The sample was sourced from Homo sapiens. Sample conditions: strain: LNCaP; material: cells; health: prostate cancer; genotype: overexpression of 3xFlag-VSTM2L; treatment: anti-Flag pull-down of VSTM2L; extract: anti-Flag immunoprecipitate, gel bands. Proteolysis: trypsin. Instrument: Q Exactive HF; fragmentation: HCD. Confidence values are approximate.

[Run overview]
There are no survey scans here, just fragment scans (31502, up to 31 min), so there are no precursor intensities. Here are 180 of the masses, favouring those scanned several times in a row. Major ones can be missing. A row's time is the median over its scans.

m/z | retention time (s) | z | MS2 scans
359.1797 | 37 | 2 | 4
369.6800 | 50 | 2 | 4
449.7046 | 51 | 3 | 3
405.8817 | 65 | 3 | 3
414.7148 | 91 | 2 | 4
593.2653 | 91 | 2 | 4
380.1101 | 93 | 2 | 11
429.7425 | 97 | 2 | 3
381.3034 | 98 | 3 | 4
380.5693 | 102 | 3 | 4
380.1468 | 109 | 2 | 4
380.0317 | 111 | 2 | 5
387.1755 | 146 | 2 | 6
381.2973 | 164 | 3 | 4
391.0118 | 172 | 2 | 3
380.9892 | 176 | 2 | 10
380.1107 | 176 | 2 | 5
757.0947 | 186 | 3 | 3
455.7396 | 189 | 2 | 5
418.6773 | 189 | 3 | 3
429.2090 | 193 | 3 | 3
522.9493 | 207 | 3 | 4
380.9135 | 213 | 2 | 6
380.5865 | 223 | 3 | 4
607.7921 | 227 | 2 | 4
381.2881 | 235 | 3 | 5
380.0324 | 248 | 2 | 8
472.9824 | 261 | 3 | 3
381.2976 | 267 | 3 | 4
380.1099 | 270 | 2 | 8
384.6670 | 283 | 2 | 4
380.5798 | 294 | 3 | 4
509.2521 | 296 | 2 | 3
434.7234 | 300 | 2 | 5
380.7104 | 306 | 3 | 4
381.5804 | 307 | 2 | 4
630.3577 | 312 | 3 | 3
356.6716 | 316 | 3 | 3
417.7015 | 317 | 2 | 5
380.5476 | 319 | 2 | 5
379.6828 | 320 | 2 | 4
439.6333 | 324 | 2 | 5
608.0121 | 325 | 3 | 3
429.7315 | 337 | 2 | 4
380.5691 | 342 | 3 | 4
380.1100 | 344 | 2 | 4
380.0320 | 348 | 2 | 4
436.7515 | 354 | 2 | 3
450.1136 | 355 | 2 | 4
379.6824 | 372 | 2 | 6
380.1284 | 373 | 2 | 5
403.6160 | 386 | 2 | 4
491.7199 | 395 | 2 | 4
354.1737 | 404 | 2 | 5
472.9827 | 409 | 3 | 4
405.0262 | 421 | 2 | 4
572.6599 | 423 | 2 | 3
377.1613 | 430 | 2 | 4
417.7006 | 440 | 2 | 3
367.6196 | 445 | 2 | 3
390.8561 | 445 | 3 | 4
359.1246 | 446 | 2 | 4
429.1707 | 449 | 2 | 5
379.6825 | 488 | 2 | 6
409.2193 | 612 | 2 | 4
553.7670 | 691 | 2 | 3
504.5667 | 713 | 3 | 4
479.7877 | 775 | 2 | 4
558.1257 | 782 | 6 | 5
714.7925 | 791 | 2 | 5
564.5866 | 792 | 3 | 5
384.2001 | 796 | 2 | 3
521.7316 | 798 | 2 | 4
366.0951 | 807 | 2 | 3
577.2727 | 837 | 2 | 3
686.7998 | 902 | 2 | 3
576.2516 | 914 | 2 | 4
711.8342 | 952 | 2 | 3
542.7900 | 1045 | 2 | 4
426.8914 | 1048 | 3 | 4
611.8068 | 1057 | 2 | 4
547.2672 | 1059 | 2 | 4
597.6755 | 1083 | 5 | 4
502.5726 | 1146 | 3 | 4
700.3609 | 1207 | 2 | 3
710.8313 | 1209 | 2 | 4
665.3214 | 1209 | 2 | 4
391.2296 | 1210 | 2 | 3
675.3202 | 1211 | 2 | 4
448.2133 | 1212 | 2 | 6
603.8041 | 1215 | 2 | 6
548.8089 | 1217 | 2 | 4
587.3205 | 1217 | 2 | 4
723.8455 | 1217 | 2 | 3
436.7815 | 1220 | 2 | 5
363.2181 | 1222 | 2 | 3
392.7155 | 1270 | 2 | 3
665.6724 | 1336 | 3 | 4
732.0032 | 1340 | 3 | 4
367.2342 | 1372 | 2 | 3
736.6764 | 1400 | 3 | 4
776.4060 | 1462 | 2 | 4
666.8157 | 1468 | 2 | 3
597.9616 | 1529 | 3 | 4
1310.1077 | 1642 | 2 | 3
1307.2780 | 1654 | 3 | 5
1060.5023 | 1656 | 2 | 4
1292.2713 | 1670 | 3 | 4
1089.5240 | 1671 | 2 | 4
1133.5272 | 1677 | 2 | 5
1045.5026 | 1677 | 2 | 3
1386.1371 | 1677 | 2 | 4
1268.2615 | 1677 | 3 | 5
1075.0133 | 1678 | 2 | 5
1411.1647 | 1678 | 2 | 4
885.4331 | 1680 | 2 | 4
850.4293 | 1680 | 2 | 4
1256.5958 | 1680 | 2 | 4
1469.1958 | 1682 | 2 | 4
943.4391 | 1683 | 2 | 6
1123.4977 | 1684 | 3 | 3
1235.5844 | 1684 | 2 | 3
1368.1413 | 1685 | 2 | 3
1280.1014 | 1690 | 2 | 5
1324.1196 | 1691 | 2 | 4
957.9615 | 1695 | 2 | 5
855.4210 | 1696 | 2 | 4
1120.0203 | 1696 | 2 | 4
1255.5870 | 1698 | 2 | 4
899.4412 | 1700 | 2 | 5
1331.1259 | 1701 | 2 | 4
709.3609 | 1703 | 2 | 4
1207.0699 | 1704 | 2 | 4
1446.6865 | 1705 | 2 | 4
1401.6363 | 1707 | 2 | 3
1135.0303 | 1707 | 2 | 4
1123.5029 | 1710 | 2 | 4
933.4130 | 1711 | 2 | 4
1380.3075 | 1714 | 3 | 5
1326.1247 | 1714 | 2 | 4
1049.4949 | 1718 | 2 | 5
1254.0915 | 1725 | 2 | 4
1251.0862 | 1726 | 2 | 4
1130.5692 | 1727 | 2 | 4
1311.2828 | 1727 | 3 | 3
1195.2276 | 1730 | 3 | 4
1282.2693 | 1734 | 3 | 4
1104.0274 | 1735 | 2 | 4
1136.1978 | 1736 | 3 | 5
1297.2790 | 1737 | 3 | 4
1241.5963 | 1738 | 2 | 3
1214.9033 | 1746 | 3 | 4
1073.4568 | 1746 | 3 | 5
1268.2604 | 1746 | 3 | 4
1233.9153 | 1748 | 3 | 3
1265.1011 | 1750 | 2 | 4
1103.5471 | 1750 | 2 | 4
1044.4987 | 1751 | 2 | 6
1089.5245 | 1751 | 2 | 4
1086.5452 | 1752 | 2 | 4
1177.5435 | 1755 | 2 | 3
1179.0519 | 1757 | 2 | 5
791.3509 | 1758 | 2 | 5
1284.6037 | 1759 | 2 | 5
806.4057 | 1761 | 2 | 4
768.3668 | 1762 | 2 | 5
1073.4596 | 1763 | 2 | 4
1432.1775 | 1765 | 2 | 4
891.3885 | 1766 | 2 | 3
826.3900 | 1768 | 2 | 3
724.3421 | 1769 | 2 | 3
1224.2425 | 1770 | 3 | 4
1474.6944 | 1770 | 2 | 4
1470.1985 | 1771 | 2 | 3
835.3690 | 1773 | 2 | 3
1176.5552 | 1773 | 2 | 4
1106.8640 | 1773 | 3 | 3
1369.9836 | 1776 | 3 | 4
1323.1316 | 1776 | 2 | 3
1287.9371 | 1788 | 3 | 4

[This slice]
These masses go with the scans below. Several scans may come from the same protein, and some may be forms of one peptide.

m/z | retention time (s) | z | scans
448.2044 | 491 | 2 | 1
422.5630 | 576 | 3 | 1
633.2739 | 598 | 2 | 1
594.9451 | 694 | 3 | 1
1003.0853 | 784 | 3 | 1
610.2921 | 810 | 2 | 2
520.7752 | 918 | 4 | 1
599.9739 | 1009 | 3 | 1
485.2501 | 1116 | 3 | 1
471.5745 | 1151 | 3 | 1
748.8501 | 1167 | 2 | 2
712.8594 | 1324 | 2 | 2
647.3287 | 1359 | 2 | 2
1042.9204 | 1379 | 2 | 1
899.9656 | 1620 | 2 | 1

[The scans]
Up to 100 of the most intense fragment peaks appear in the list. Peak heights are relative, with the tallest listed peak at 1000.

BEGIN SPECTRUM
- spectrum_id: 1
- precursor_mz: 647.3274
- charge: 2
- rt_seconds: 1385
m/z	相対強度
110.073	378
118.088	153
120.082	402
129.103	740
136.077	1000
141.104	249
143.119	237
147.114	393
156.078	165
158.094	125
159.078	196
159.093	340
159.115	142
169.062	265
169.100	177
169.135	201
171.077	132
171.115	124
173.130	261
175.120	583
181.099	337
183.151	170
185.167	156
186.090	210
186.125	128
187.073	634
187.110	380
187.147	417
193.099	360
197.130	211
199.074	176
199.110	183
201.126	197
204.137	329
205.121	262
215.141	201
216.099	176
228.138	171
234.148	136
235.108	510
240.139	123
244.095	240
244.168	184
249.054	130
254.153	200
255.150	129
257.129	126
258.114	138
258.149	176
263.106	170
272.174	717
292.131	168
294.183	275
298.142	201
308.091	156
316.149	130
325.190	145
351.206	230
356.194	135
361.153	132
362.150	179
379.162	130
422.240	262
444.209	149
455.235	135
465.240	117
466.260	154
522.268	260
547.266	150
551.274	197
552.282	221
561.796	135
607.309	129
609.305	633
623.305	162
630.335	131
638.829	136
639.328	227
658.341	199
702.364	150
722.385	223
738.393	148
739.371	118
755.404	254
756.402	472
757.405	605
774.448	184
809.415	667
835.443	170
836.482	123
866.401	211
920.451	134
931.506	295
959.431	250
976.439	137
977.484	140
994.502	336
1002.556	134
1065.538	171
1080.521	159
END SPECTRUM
Peptide call: EGLGQSLSGNFGK
Assignment confidence: very strong, 99%
Interpreted peaks: 147.114: y1+; 204.137: y2+; 351.206: y3+; 465.240: y4+; 522.268: y5+; 609.305: y6+; 722.385: y7+; 809.415: y8+; 994.502: y10+; 187.073: b2+; 129.103: y1-H2O+; 186.125: y2-H2O+; 187.110: y2-NH3+; 920.451: y9-NH3+; 977.484: y10-NH3+; 169.062: b2-H2O+; 159.078: a2+; 228.138: GLG internal; 258.149: LSG internal; 356.194: GLGQ internal; 120.082: immonium F

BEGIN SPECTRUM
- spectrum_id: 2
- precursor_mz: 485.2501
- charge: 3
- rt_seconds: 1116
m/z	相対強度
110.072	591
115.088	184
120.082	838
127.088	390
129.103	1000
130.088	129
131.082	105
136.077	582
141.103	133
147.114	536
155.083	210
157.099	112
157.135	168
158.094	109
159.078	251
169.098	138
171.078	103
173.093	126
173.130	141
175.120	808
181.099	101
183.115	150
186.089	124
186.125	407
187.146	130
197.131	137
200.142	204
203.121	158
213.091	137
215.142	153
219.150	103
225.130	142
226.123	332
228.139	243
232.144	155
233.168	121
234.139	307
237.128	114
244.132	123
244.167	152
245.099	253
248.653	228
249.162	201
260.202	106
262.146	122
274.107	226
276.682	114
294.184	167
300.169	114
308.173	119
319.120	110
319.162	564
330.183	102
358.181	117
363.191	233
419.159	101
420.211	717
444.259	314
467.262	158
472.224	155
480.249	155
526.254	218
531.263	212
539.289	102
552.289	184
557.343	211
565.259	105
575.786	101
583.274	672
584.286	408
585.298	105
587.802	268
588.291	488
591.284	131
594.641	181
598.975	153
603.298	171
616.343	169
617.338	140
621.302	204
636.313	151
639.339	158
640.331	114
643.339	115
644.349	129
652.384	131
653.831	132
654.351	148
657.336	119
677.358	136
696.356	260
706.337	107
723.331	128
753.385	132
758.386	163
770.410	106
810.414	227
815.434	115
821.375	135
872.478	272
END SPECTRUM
Peptide call: TGKPM(ox)INLYTD(cam)K
Assignment confidence: moderate, 80%
Other candidates: TGKP(ox)MINLYTD(cam)K (very weak, 5%)
Interpreted peaks for the leading candidate: 147.114: y1+; 319.162: y2+; 420.211: y3+; 583.274: y4+; 696.356: y5+; 810.414: y6+; 584.286: y9++; 159.078: b2+; 531.263: b5+; 644.349: b6+; 758.386: b7+; 129.103: y1-H2O+; 130.088: y1-NH3+; 565.259: y4-H2O+; 552.289: y9-CH4SO++; 575.786: y9-NH3++; 639.339: y10-H2O++; 467.262: b5-CH4SO+; 131.082: a2+; 358.181: PM(ox)I internal; 472.224: PM(ox)IN internal; 136.077: immonium Y

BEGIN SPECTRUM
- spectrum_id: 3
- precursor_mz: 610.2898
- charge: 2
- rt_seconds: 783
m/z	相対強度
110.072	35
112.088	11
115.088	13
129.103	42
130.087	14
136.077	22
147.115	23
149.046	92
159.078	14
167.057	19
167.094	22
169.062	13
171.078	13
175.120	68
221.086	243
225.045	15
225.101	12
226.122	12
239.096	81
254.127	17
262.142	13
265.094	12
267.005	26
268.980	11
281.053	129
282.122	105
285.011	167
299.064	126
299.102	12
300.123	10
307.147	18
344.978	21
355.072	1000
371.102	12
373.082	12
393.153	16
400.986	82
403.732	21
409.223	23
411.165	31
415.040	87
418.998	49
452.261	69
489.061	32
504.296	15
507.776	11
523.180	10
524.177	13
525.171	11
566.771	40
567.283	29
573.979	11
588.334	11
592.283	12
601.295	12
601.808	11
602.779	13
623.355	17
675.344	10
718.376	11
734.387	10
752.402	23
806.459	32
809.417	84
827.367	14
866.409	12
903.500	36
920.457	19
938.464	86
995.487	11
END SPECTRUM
Peptide call: SH(cam)EGETAYIR
Assignment confidence: moderate, 75%
Interpreted peaks: 175.120: y1+; 623.355: y5+; 752.402: y6+; 809.417: y7+; 938.464: y8+; 566.771: y9++; 282.122: b2+; 411.165: b3+; 504.296: y4-H2O+; 734.387: y6-H2O+; 920.457: y8-H2O+; 393.153: b3-H2O+; 254.127: a2+; 110.072: immonium H; 112.088: immonium R-NH3; 136.077: immonium Y

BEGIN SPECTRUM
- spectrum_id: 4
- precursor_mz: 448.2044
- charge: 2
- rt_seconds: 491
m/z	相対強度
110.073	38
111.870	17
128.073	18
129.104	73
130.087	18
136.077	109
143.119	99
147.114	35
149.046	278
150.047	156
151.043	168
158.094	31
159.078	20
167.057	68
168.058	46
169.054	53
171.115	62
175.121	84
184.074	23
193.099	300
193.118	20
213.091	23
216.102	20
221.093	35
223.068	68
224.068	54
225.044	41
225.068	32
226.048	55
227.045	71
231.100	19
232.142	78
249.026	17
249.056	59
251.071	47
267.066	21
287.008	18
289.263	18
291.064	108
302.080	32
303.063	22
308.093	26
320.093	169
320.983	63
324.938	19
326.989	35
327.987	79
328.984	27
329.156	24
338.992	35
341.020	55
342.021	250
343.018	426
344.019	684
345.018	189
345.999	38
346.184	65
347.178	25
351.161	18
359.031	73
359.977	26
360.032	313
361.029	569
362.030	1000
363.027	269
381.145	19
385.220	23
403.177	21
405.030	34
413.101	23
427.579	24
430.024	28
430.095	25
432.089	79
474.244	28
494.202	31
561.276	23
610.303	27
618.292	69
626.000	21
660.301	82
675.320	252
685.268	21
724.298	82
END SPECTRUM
Peptide call: GYGGSQGGGR
Assignment confidence: strong, 90%
Interpreted peaks: 175.121: y1+; 232.142: y2+; 346.184: y4+; 474.244: y5+; 561.276: y6+; 618.292: y7+; 675.320: y8+; 221.093: b2+; 158.094: y1-NH3+; 329.156: y4-NH3+; 193.099: a2+; 136.077: immonium Y

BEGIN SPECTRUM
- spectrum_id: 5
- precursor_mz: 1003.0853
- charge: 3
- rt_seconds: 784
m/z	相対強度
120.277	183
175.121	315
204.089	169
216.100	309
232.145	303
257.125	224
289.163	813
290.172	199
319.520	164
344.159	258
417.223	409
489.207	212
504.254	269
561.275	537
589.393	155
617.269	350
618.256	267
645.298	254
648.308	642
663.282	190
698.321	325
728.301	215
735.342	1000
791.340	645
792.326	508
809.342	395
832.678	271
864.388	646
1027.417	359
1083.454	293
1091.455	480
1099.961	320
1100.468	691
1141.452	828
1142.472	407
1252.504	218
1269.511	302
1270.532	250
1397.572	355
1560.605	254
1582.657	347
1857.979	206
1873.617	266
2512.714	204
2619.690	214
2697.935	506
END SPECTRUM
Peptide call: QSSYSQQPYNNQGQQQNM(diox)ESSGSQGGR
Assignment confidence: strong, 90%
Interpreted peaks: 175.121: y1+; 232.145: y2+; 289.163: y3+; 417.223: y4+; 504.254: y5+; 561.275: y6+; 648.308: y7+; 735.342: y8+; 864.388: y9+; 1027.417: y10+; 1141.452: y11+; 1269.511: y12+; 1397.572: y13+; 1582.657: y15+; 1099.961: y20++; 216.100: b2+; 809.342: b7+; 1252.504: y12-NH3+; 1091.455: y20-NH3++; 663.282: b6-H2O+; 791.340: b7-H2O+; 792.326: b7-NH3+; 257.125: QQ internal; 344.159: SQQ internal; 617.269: PYNNQ internal; 1100.468: y20++ 13C

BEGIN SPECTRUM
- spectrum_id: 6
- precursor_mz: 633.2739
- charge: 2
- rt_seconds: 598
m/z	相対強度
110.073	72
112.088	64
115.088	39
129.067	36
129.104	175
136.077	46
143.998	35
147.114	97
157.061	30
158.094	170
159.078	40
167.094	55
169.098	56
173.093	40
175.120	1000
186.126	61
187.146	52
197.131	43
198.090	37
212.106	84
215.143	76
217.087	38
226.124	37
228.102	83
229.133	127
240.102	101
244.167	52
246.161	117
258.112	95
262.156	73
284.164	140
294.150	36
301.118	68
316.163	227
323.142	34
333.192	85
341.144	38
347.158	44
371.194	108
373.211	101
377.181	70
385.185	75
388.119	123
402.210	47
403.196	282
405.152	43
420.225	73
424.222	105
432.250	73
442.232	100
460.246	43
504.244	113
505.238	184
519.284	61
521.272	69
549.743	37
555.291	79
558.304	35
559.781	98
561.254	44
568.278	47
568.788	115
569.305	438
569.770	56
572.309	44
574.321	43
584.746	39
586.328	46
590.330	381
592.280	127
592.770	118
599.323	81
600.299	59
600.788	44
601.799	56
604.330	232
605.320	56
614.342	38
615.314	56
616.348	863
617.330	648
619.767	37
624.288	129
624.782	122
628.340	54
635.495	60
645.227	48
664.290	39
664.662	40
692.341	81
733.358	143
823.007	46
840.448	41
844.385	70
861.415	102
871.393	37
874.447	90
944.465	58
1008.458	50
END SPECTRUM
Peptide call: QEM(ox)QEVQS(fo)SR
Assignment confidence: moderate, 80%
Other candidates: QEM(ox)QEVQSS(fo)R (very weak, 10%)
Interpreted peaks for the leading candidate: 175.120: y1+; 262.156: y2+; 377.181: y3+; 505.238: y4+; 733.358: y6+; 861.415: y7+; 1008.458: y8+; 258.112: b2+; 405.152: b3+; 158.094: y1-NH3+; 294.150: y5-NH3++; 844.385: y7-NH3+; 240.102: b2-H2O+; 388.119: b3-NH3+; 645.227: b5-NH3+; 624.288: prec-H2O++; 624.782: prec-NH3++; 112.088: immonium R-NH3

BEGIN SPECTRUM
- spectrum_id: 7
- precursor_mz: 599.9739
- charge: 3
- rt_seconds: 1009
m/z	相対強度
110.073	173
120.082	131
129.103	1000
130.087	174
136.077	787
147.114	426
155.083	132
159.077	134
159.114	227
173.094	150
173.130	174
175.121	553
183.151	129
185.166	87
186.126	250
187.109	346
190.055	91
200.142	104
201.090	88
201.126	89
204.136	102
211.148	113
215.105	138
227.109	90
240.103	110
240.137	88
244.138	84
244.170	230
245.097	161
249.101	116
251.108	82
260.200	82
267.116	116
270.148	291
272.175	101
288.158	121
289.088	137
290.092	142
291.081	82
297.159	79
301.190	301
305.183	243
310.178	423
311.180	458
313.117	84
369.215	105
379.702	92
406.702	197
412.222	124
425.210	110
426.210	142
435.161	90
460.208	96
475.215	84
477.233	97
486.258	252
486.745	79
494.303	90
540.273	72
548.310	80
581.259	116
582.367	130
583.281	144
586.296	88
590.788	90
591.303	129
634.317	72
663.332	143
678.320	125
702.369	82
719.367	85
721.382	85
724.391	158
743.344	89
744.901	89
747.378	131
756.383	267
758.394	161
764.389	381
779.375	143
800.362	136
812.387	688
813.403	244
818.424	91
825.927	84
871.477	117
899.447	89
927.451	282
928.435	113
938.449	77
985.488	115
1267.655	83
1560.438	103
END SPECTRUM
Peptide call: TGKPM(ox)INLYTDKDTGK
Assignment confidence: strong, 95%
Other candidates: TGKP(ox)MINLYTDKDTGK (very weak, 5%)
Interpreted peaks for the leading candidate: 147.114: y1+; 204.136: y2+; 305.183: y3+; 548.310: y5+; 663.332: y6+; 764.389: y7+; 927.451: y8+; 1267.655: y11+; 756.383: y13++; 159.077: b2+; 758.394: b7+; 379.702: b7++; 871.477: b8+; 747.378: b13++; 129.103: y1-H2O+; 130.087: y1-NH3+; 186.126: y2-H2O+; 187.109: y2-NH3+; 288.158: y3-NH3+; 270.148: b3-NH3+; 460.208: TDKD internal; 136.077: immonium Y

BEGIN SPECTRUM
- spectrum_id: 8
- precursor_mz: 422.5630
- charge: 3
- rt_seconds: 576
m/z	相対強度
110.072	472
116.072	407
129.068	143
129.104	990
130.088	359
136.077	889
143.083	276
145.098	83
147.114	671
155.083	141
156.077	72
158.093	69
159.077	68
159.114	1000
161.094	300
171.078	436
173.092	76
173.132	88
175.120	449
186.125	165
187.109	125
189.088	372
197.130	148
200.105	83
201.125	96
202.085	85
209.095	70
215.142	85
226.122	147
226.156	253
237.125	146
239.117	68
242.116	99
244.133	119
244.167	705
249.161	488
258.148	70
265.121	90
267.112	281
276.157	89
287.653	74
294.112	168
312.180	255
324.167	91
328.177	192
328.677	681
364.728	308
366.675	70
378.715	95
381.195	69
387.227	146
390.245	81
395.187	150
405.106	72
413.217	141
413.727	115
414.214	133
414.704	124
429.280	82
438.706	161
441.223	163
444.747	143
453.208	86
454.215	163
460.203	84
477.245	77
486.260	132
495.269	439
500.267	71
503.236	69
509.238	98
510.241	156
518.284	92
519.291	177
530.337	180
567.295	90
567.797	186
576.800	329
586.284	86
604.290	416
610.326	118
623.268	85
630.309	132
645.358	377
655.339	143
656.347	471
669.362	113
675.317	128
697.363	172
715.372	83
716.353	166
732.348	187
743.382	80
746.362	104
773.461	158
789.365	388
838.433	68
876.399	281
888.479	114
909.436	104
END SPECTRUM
Peptide call: LYTDKDTGKPK
Assignment confidence: very strong, 99%
Interpreted peaks: 147.114: y1+; 244.167: y2+; 429.280: y4+; 215.142: y4++; 530.337: y5+; 645.358: y6+; 773.461: y7+; 387.227: y7++; 888.479: y8+; 444.747: y8++; 495.269: y9++; 576.800: y10++; 129.104: y1-H2O+; 130.088: y1-NH3+; 226.156: y2-H2O+; 378.715: y7-NH3++; 486.260: y9-H2O++; 567.797: y10-H2O++; 604.290: b5-NH3+; 876.399: b8-H2O+; 438.706: b8-H2O++; 249.161: a2+; 460.203: TDKD internal; 136.077: immonium Y

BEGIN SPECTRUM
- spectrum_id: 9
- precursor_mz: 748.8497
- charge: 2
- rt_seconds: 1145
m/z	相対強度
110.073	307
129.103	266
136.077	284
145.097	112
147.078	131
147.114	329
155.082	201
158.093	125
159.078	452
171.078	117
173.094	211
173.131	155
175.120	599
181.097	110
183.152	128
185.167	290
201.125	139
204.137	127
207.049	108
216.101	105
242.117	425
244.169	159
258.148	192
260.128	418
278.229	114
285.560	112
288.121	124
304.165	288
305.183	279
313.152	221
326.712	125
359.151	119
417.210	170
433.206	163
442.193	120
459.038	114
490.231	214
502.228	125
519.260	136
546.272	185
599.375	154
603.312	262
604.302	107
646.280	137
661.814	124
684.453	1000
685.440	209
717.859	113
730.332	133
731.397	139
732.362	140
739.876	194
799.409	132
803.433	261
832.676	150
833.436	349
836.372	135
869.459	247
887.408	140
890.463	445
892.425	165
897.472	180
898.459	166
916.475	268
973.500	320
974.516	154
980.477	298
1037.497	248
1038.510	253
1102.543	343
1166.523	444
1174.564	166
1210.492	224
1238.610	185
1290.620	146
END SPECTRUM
Peptide call: TGTAEM(ox)SSILE(cam)ER
Assignment confidence: moderate, 70%
Other candidates: TGTAEM(ox)SSILEE(cam)R (very weak, 5%)
Interpreted peaks for the leading candidate: 175.120: y1+; 304.165: y2+; 490.231: y3+; 603.312: y4+; 803.433: y6+; 890.463: y7+; 1037.497: y8+; 519.260: y8++; 1166.523: y9+; 159.078: b2+; 260.128: b3+; 158.093: y1-NH3+; 973.500: y8-CH4SO+; 1102.543: y9-CH4SO+; 242.117: b3-H2O+; 313.152: b4-H2O+; 442.193: b5-H2O+

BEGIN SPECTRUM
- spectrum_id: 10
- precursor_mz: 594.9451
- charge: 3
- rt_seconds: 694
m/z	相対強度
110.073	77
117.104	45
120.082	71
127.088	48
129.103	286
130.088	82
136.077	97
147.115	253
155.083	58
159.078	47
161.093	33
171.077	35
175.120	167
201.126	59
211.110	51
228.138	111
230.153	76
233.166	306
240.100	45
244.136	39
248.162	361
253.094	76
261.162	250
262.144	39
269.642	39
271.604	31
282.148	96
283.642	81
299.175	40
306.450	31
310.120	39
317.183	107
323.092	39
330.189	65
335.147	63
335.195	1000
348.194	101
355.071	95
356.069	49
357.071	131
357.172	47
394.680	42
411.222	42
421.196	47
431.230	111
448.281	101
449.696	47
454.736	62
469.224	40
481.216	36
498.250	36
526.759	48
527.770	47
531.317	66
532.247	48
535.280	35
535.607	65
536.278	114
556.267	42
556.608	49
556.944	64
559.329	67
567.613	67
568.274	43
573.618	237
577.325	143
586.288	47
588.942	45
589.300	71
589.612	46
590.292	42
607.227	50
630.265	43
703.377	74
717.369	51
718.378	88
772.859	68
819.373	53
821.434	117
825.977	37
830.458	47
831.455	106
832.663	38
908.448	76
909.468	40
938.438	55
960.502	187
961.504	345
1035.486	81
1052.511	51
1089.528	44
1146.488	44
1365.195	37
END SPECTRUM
Peptide call: DGRGPM(ox)TGSSGGDR(me2)GGFK
Assignment confidence: very weak, 30%
Other candidates: DGRGP(ox)MTGSSGGDR(me2)GGFK (very weak, 5%)
Interpreted peaks for the leading candidate: 147.115: y1+; 821.434: y8+; 411.222: y8++; 908.448: y9+; 454.736: y9++; 498.250: y10++; 1052.511: y11+; 526.759: y11++; 556.608: y17+++; 630.265: b6+; 129.103: y1-H2O+; 130.088: y1-NH3+; 1035.486: y11-NH3+; 568.274: y12-H2O++; 588.942: prec-H2O+++; 120.082: immonium F; 556.944: y17+++ 13C

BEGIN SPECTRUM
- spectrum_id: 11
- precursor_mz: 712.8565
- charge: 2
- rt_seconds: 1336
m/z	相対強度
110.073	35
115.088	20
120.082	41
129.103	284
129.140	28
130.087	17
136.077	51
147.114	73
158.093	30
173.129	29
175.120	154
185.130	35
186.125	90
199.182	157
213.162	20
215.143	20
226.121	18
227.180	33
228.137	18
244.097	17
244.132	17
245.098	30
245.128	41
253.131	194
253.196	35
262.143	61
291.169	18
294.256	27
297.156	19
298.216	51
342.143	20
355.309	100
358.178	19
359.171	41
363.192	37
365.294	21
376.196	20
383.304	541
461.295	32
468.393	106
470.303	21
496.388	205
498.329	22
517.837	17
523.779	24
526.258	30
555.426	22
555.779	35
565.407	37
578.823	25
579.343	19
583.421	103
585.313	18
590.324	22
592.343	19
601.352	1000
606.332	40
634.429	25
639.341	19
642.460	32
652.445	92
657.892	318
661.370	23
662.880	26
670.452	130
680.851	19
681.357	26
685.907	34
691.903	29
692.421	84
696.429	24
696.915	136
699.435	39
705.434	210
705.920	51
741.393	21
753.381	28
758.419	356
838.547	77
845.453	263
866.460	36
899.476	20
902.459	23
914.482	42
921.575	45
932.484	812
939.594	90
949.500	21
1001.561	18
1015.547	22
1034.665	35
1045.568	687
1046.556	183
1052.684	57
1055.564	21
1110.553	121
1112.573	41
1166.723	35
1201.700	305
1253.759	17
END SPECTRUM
Peptide call: (fo)-TGKPM(ox)INLYTDK
Assignment confidence: very weak, 35%
Interpreted peaks: 147.114: y1+; 262.143: y2+; 363.192: y3+; 526.258: y4+; 639.341: y5+; 753.381: y6+; 866.460: y7+; 1110.553: y9+; 555.779: y9++; 899.476: b8+; 129.103: y1-H2O+; 130.087: y1-NH3+; 244.132: y2-H2O+; 1046.556: y9-CH4SO+; 297.156: b3-H2O+; 136.077: immonium Y

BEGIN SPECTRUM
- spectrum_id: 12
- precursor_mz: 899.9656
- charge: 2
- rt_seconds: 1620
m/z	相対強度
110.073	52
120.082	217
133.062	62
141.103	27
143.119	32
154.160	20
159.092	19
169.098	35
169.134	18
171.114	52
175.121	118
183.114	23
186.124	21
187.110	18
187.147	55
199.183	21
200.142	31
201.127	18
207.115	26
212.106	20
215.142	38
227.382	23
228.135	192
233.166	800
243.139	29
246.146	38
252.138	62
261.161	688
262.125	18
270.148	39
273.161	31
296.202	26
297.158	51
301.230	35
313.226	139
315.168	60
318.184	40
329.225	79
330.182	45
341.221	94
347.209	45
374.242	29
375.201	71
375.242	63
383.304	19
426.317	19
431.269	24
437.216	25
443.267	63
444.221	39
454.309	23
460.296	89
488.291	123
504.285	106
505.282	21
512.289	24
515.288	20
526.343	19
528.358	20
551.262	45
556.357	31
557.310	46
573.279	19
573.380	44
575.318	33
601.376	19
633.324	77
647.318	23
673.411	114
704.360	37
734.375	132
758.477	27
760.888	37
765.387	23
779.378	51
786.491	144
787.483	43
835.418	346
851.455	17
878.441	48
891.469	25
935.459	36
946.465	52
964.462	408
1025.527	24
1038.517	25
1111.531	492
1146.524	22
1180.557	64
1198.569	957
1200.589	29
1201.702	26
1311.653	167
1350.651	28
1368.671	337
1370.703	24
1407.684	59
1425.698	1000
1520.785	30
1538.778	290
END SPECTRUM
Peptide call: LFIGGLSFETTEESLR
Assignment confidence: very strong, 99%
Interpreted peaks: 175.121: y1+; 375.242: y3+; 504.285: y4+; 633.324: y5+; 734.375: y6+; 835.418: y7+; 964.462: y8+; 1111.531: y9+; 1198.569: y10+; 1311.653: y11+; 1368.671: y12+; 1425.698: y13+; 1538.778: y14+; 261.161: b2+; 374.242: b3+; 431.269: b4+; 488.291: b5+; 601.376: b6+; 946.465: y8-H2O+; 1180.557: y10-H2O+; 647.318: y11-H2O++; 1350.651: y12-H2O+; 1407.684: y13-H2O+; 1520.785: y14-H2O+; 760.888: y14-H2O++; 233.166: a2+; 460.296: a5+; 573.380: a6+; 891.469: prec-NH3++; 143.119: IG-CO internal; 171.114: IG internal; 228.135: IGG internal; 315.168: GGLS internal; 318.184: FIG internal; 341.221: IGGL internal; 120.082: immonium F

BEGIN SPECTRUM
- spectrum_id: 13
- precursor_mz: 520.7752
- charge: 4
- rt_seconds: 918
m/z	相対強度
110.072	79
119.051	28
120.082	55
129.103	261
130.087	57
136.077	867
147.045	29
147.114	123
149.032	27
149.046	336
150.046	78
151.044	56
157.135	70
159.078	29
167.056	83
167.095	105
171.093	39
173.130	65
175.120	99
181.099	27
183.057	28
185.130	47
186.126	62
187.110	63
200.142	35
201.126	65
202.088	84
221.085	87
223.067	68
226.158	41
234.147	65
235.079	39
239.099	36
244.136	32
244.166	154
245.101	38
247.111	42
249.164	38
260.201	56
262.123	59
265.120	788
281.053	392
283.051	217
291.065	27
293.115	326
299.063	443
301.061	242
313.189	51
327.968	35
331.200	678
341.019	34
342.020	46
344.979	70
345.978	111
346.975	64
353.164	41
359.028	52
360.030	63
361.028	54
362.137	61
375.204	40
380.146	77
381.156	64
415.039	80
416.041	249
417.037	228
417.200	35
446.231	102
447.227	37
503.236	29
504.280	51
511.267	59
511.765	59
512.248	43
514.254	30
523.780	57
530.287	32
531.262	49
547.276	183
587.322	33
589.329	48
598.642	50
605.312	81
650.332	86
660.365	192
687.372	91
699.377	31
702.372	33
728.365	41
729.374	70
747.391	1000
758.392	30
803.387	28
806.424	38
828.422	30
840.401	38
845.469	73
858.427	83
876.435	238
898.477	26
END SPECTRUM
Peptide call: TGKPM(ox)INLYTDKD(cam)TGKPK
Assignment confidence: very weak, 20%
Other candidates: TGKPM(ox)INLYTDKDTGK(cam)PK (very weak, 5%)
Interpreted peaks for the leading candidate: 147.114: y1+; 244.166: y2+; 702.372: y6+; 523.780: y9++; 605.312: y10++; 598.642: y15+++; 159.078: b2+; 531.262: b5+; 758.392: b7+; 129.103: y1-H2O+; 130.087: y1-NH3+; 136.077: immonium Y

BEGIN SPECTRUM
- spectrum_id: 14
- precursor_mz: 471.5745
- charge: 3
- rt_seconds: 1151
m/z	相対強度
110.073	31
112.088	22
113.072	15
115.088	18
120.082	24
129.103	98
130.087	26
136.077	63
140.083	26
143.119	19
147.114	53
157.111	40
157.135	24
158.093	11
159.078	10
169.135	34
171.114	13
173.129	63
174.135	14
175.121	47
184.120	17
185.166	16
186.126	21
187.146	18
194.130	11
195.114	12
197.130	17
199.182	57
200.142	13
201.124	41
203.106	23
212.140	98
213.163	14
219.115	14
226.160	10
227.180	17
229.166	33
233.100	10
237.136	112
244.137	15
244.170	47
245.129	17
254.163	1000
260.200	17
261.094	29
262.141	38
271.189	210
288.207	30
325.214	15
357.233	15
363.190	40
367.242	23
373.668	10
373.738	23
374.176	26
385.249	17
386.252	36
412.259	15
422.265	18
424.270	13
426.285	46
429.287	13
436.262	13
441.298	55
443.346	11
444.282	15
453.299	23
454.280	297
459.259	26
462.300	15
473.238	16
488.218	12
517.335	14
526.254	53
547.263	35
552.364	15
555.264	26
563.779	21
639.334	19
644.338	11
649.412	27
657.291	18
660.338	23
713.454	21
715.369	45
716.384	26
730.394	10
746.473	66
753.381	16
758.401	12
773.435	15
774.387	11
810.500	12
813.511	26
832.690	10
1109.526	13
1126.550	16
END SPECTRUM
Peptide call: TGKPM(diox)INLYTDK
Assignment confidence: weak, 40%
Interpreted peaks: 147.114: y1+; 262.141: y2+; 363.190: y3+; 526.254: y4+; 639.334: y5+; 753.381: y6+; 1126.550: y9+; 563.779: y9++; 159.078: b2+; 547.263: b5+; 660.338: b6+; 774.387: b7+; 129.103: y1-H2O+; 130.087: y1-NH3+; 1109.526: y9-NH3+; 555.264: y9-NH3++; 136.077: immonium Y

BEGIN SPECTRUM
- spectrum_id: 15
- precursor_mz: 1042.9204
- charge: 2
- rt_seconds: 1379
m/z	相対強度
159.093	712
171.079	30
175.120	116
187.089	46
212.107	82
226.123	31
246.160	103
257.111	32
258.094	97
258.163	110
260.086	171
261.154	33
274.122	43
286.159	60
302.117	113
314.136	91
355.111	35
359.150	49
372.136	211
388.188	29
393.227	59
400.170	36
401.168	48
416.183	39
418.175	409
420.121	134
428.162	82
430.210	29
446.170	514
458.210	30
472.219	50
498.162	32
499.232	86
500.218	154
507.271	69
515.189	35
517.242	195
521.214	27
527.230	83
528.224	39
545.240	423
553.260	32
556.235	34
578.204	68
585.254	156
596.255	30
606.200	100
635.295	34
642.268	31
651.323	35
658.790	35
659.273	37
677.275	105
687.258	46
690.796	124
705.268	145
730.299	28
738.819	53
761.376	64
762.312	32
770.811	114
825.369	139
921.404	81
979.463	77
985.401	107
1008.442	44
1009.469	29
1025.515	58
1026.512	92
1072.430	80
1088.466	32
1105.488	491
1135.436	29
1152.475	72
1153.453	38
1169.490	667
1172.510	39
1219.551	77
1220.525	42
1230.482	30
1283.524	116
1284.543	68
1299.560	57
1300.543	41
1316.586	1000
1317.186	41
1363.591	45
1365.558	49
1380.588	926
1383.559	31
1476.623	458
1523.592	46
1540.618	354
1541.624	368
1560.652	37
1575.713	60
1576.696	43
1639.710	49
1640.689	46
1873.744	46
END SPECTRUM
Peptide call: SGDWVC(cam)PNPSC(cam)GNM(ox)NFAR
Assignment confidence: very strong, 99%
Interpreted peaks: 175.120: y1+; 246.160: y2+; 393.227: y3+; 507.271: y4+; 825.369: y7+; 985.401: y8+; 1072.430: y9+; 1169.490: y10+; 585.254: y10++; 1283.524: y11+; 642.268: y11++; 1380.588: y12+; 690.796: y12++; 1540.618: y13+; 770.811: y13++; 1639.710: y14+; 260.086: b3+; 446.170: b4+; 545.240: b5+; 705.268: b6+; 761.376: y7-CH4SO+; 921.404: y8-CH4SO+; 1008.442: y9-CH4SO+; 1105.488: y10-CH4SO+; 1152.475: y10-NH3+; 1316.586: y12-CH4SO+; 1476.623: y13-CH4SO+; 1523.592: y13-NH3+; 738.819: y13-CH4SO++; 762.312: y13-NH3++; 428.162: b4-H2O+; 527.230: b5-H2O+; 687.258: b6-H2O+; 418.175: a4+; 517.242: a5+; 677.275: a6+; 258.094: C(cam)P internal; 258.163: WV-CO internal; 274.122: DW-CO internal; 286.159: WV internal; 302.117: DW internal; 372.136: C(cam)PN internal; 159.093: immonium W; 1541.624: y13+ 13C

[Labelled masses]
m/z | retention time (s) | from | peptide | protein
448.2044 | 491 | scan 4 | GYGGSQGGGR | TAF15
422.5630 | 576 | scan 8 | LYTDKDTGKPK | TAF15
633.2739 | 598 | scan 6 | QEM(ox)QEVQS(fo)SR (site uncertain) | HNRNPA2B1
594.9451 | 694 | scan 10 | DGRGPM(ox)TGSSGGDR(me2)GGFK (only a guess) | TAF15, if the peptide is right
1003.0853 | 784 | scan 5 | QSSYSQQPYNNQGQQQNM(diox)ESSGSQGGR | TAF15
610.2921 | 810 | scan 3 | SH(cam)EGETAYIR (uncertain) | SRSF1, if the peptide is right
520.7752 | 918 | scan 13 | TGKPM(ox)INLYTDKD(cam)TGKPK (only a guess) | TAF15, if the peptide is right
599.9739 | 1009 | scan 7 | TGKPM(ox)INLYTDKDTGK (site uncertain) | TAF15
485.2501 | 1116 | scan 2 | TGKPM(ox)INLYTD(cam)K (site uncertain) | TAF15
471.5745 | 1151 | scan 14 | TGKPM(diox)INLYTDK (only a guess) | TAF15, if the peptide is right
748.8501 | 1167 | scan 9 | TGTAEM(ox)SSILE(cam)ER (uncertain) | ATP5F1A, if the peptide is right
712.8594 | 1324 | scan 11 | (fo)-TGKPM(ox)INLYTDK (only a guess) | TAF15, if the peptide is right
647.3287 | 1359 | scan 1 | EGLGQSLSGNFGK | SHROOM3
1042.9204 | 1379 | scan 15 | SGDWVC(cam)PNPSC(cam)GNM(ox)NFAR | TAF15
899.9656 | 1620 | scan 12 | LFIGGLSFETTEESLR | HNRNPA2B1

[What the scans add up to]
- Scans 2, 4, 5, 7, 8 and 15: 6 peptides of TATA-binding protein-associated factor 2N (TAF15, Q92804). These scans cover residues 75-101, 176-185, 266-283 and 355-372 of its 592 residues. Scans 10, 11, 13 and 14 may belong here too.
- Scans 6 and 12: 2 peptides of Heterogeneous nuclear ribonucleoproteins A2/B1 (HNRNPA2B1, P22626). These scans cover residues 23-38 and 191-200 of its 353 residues.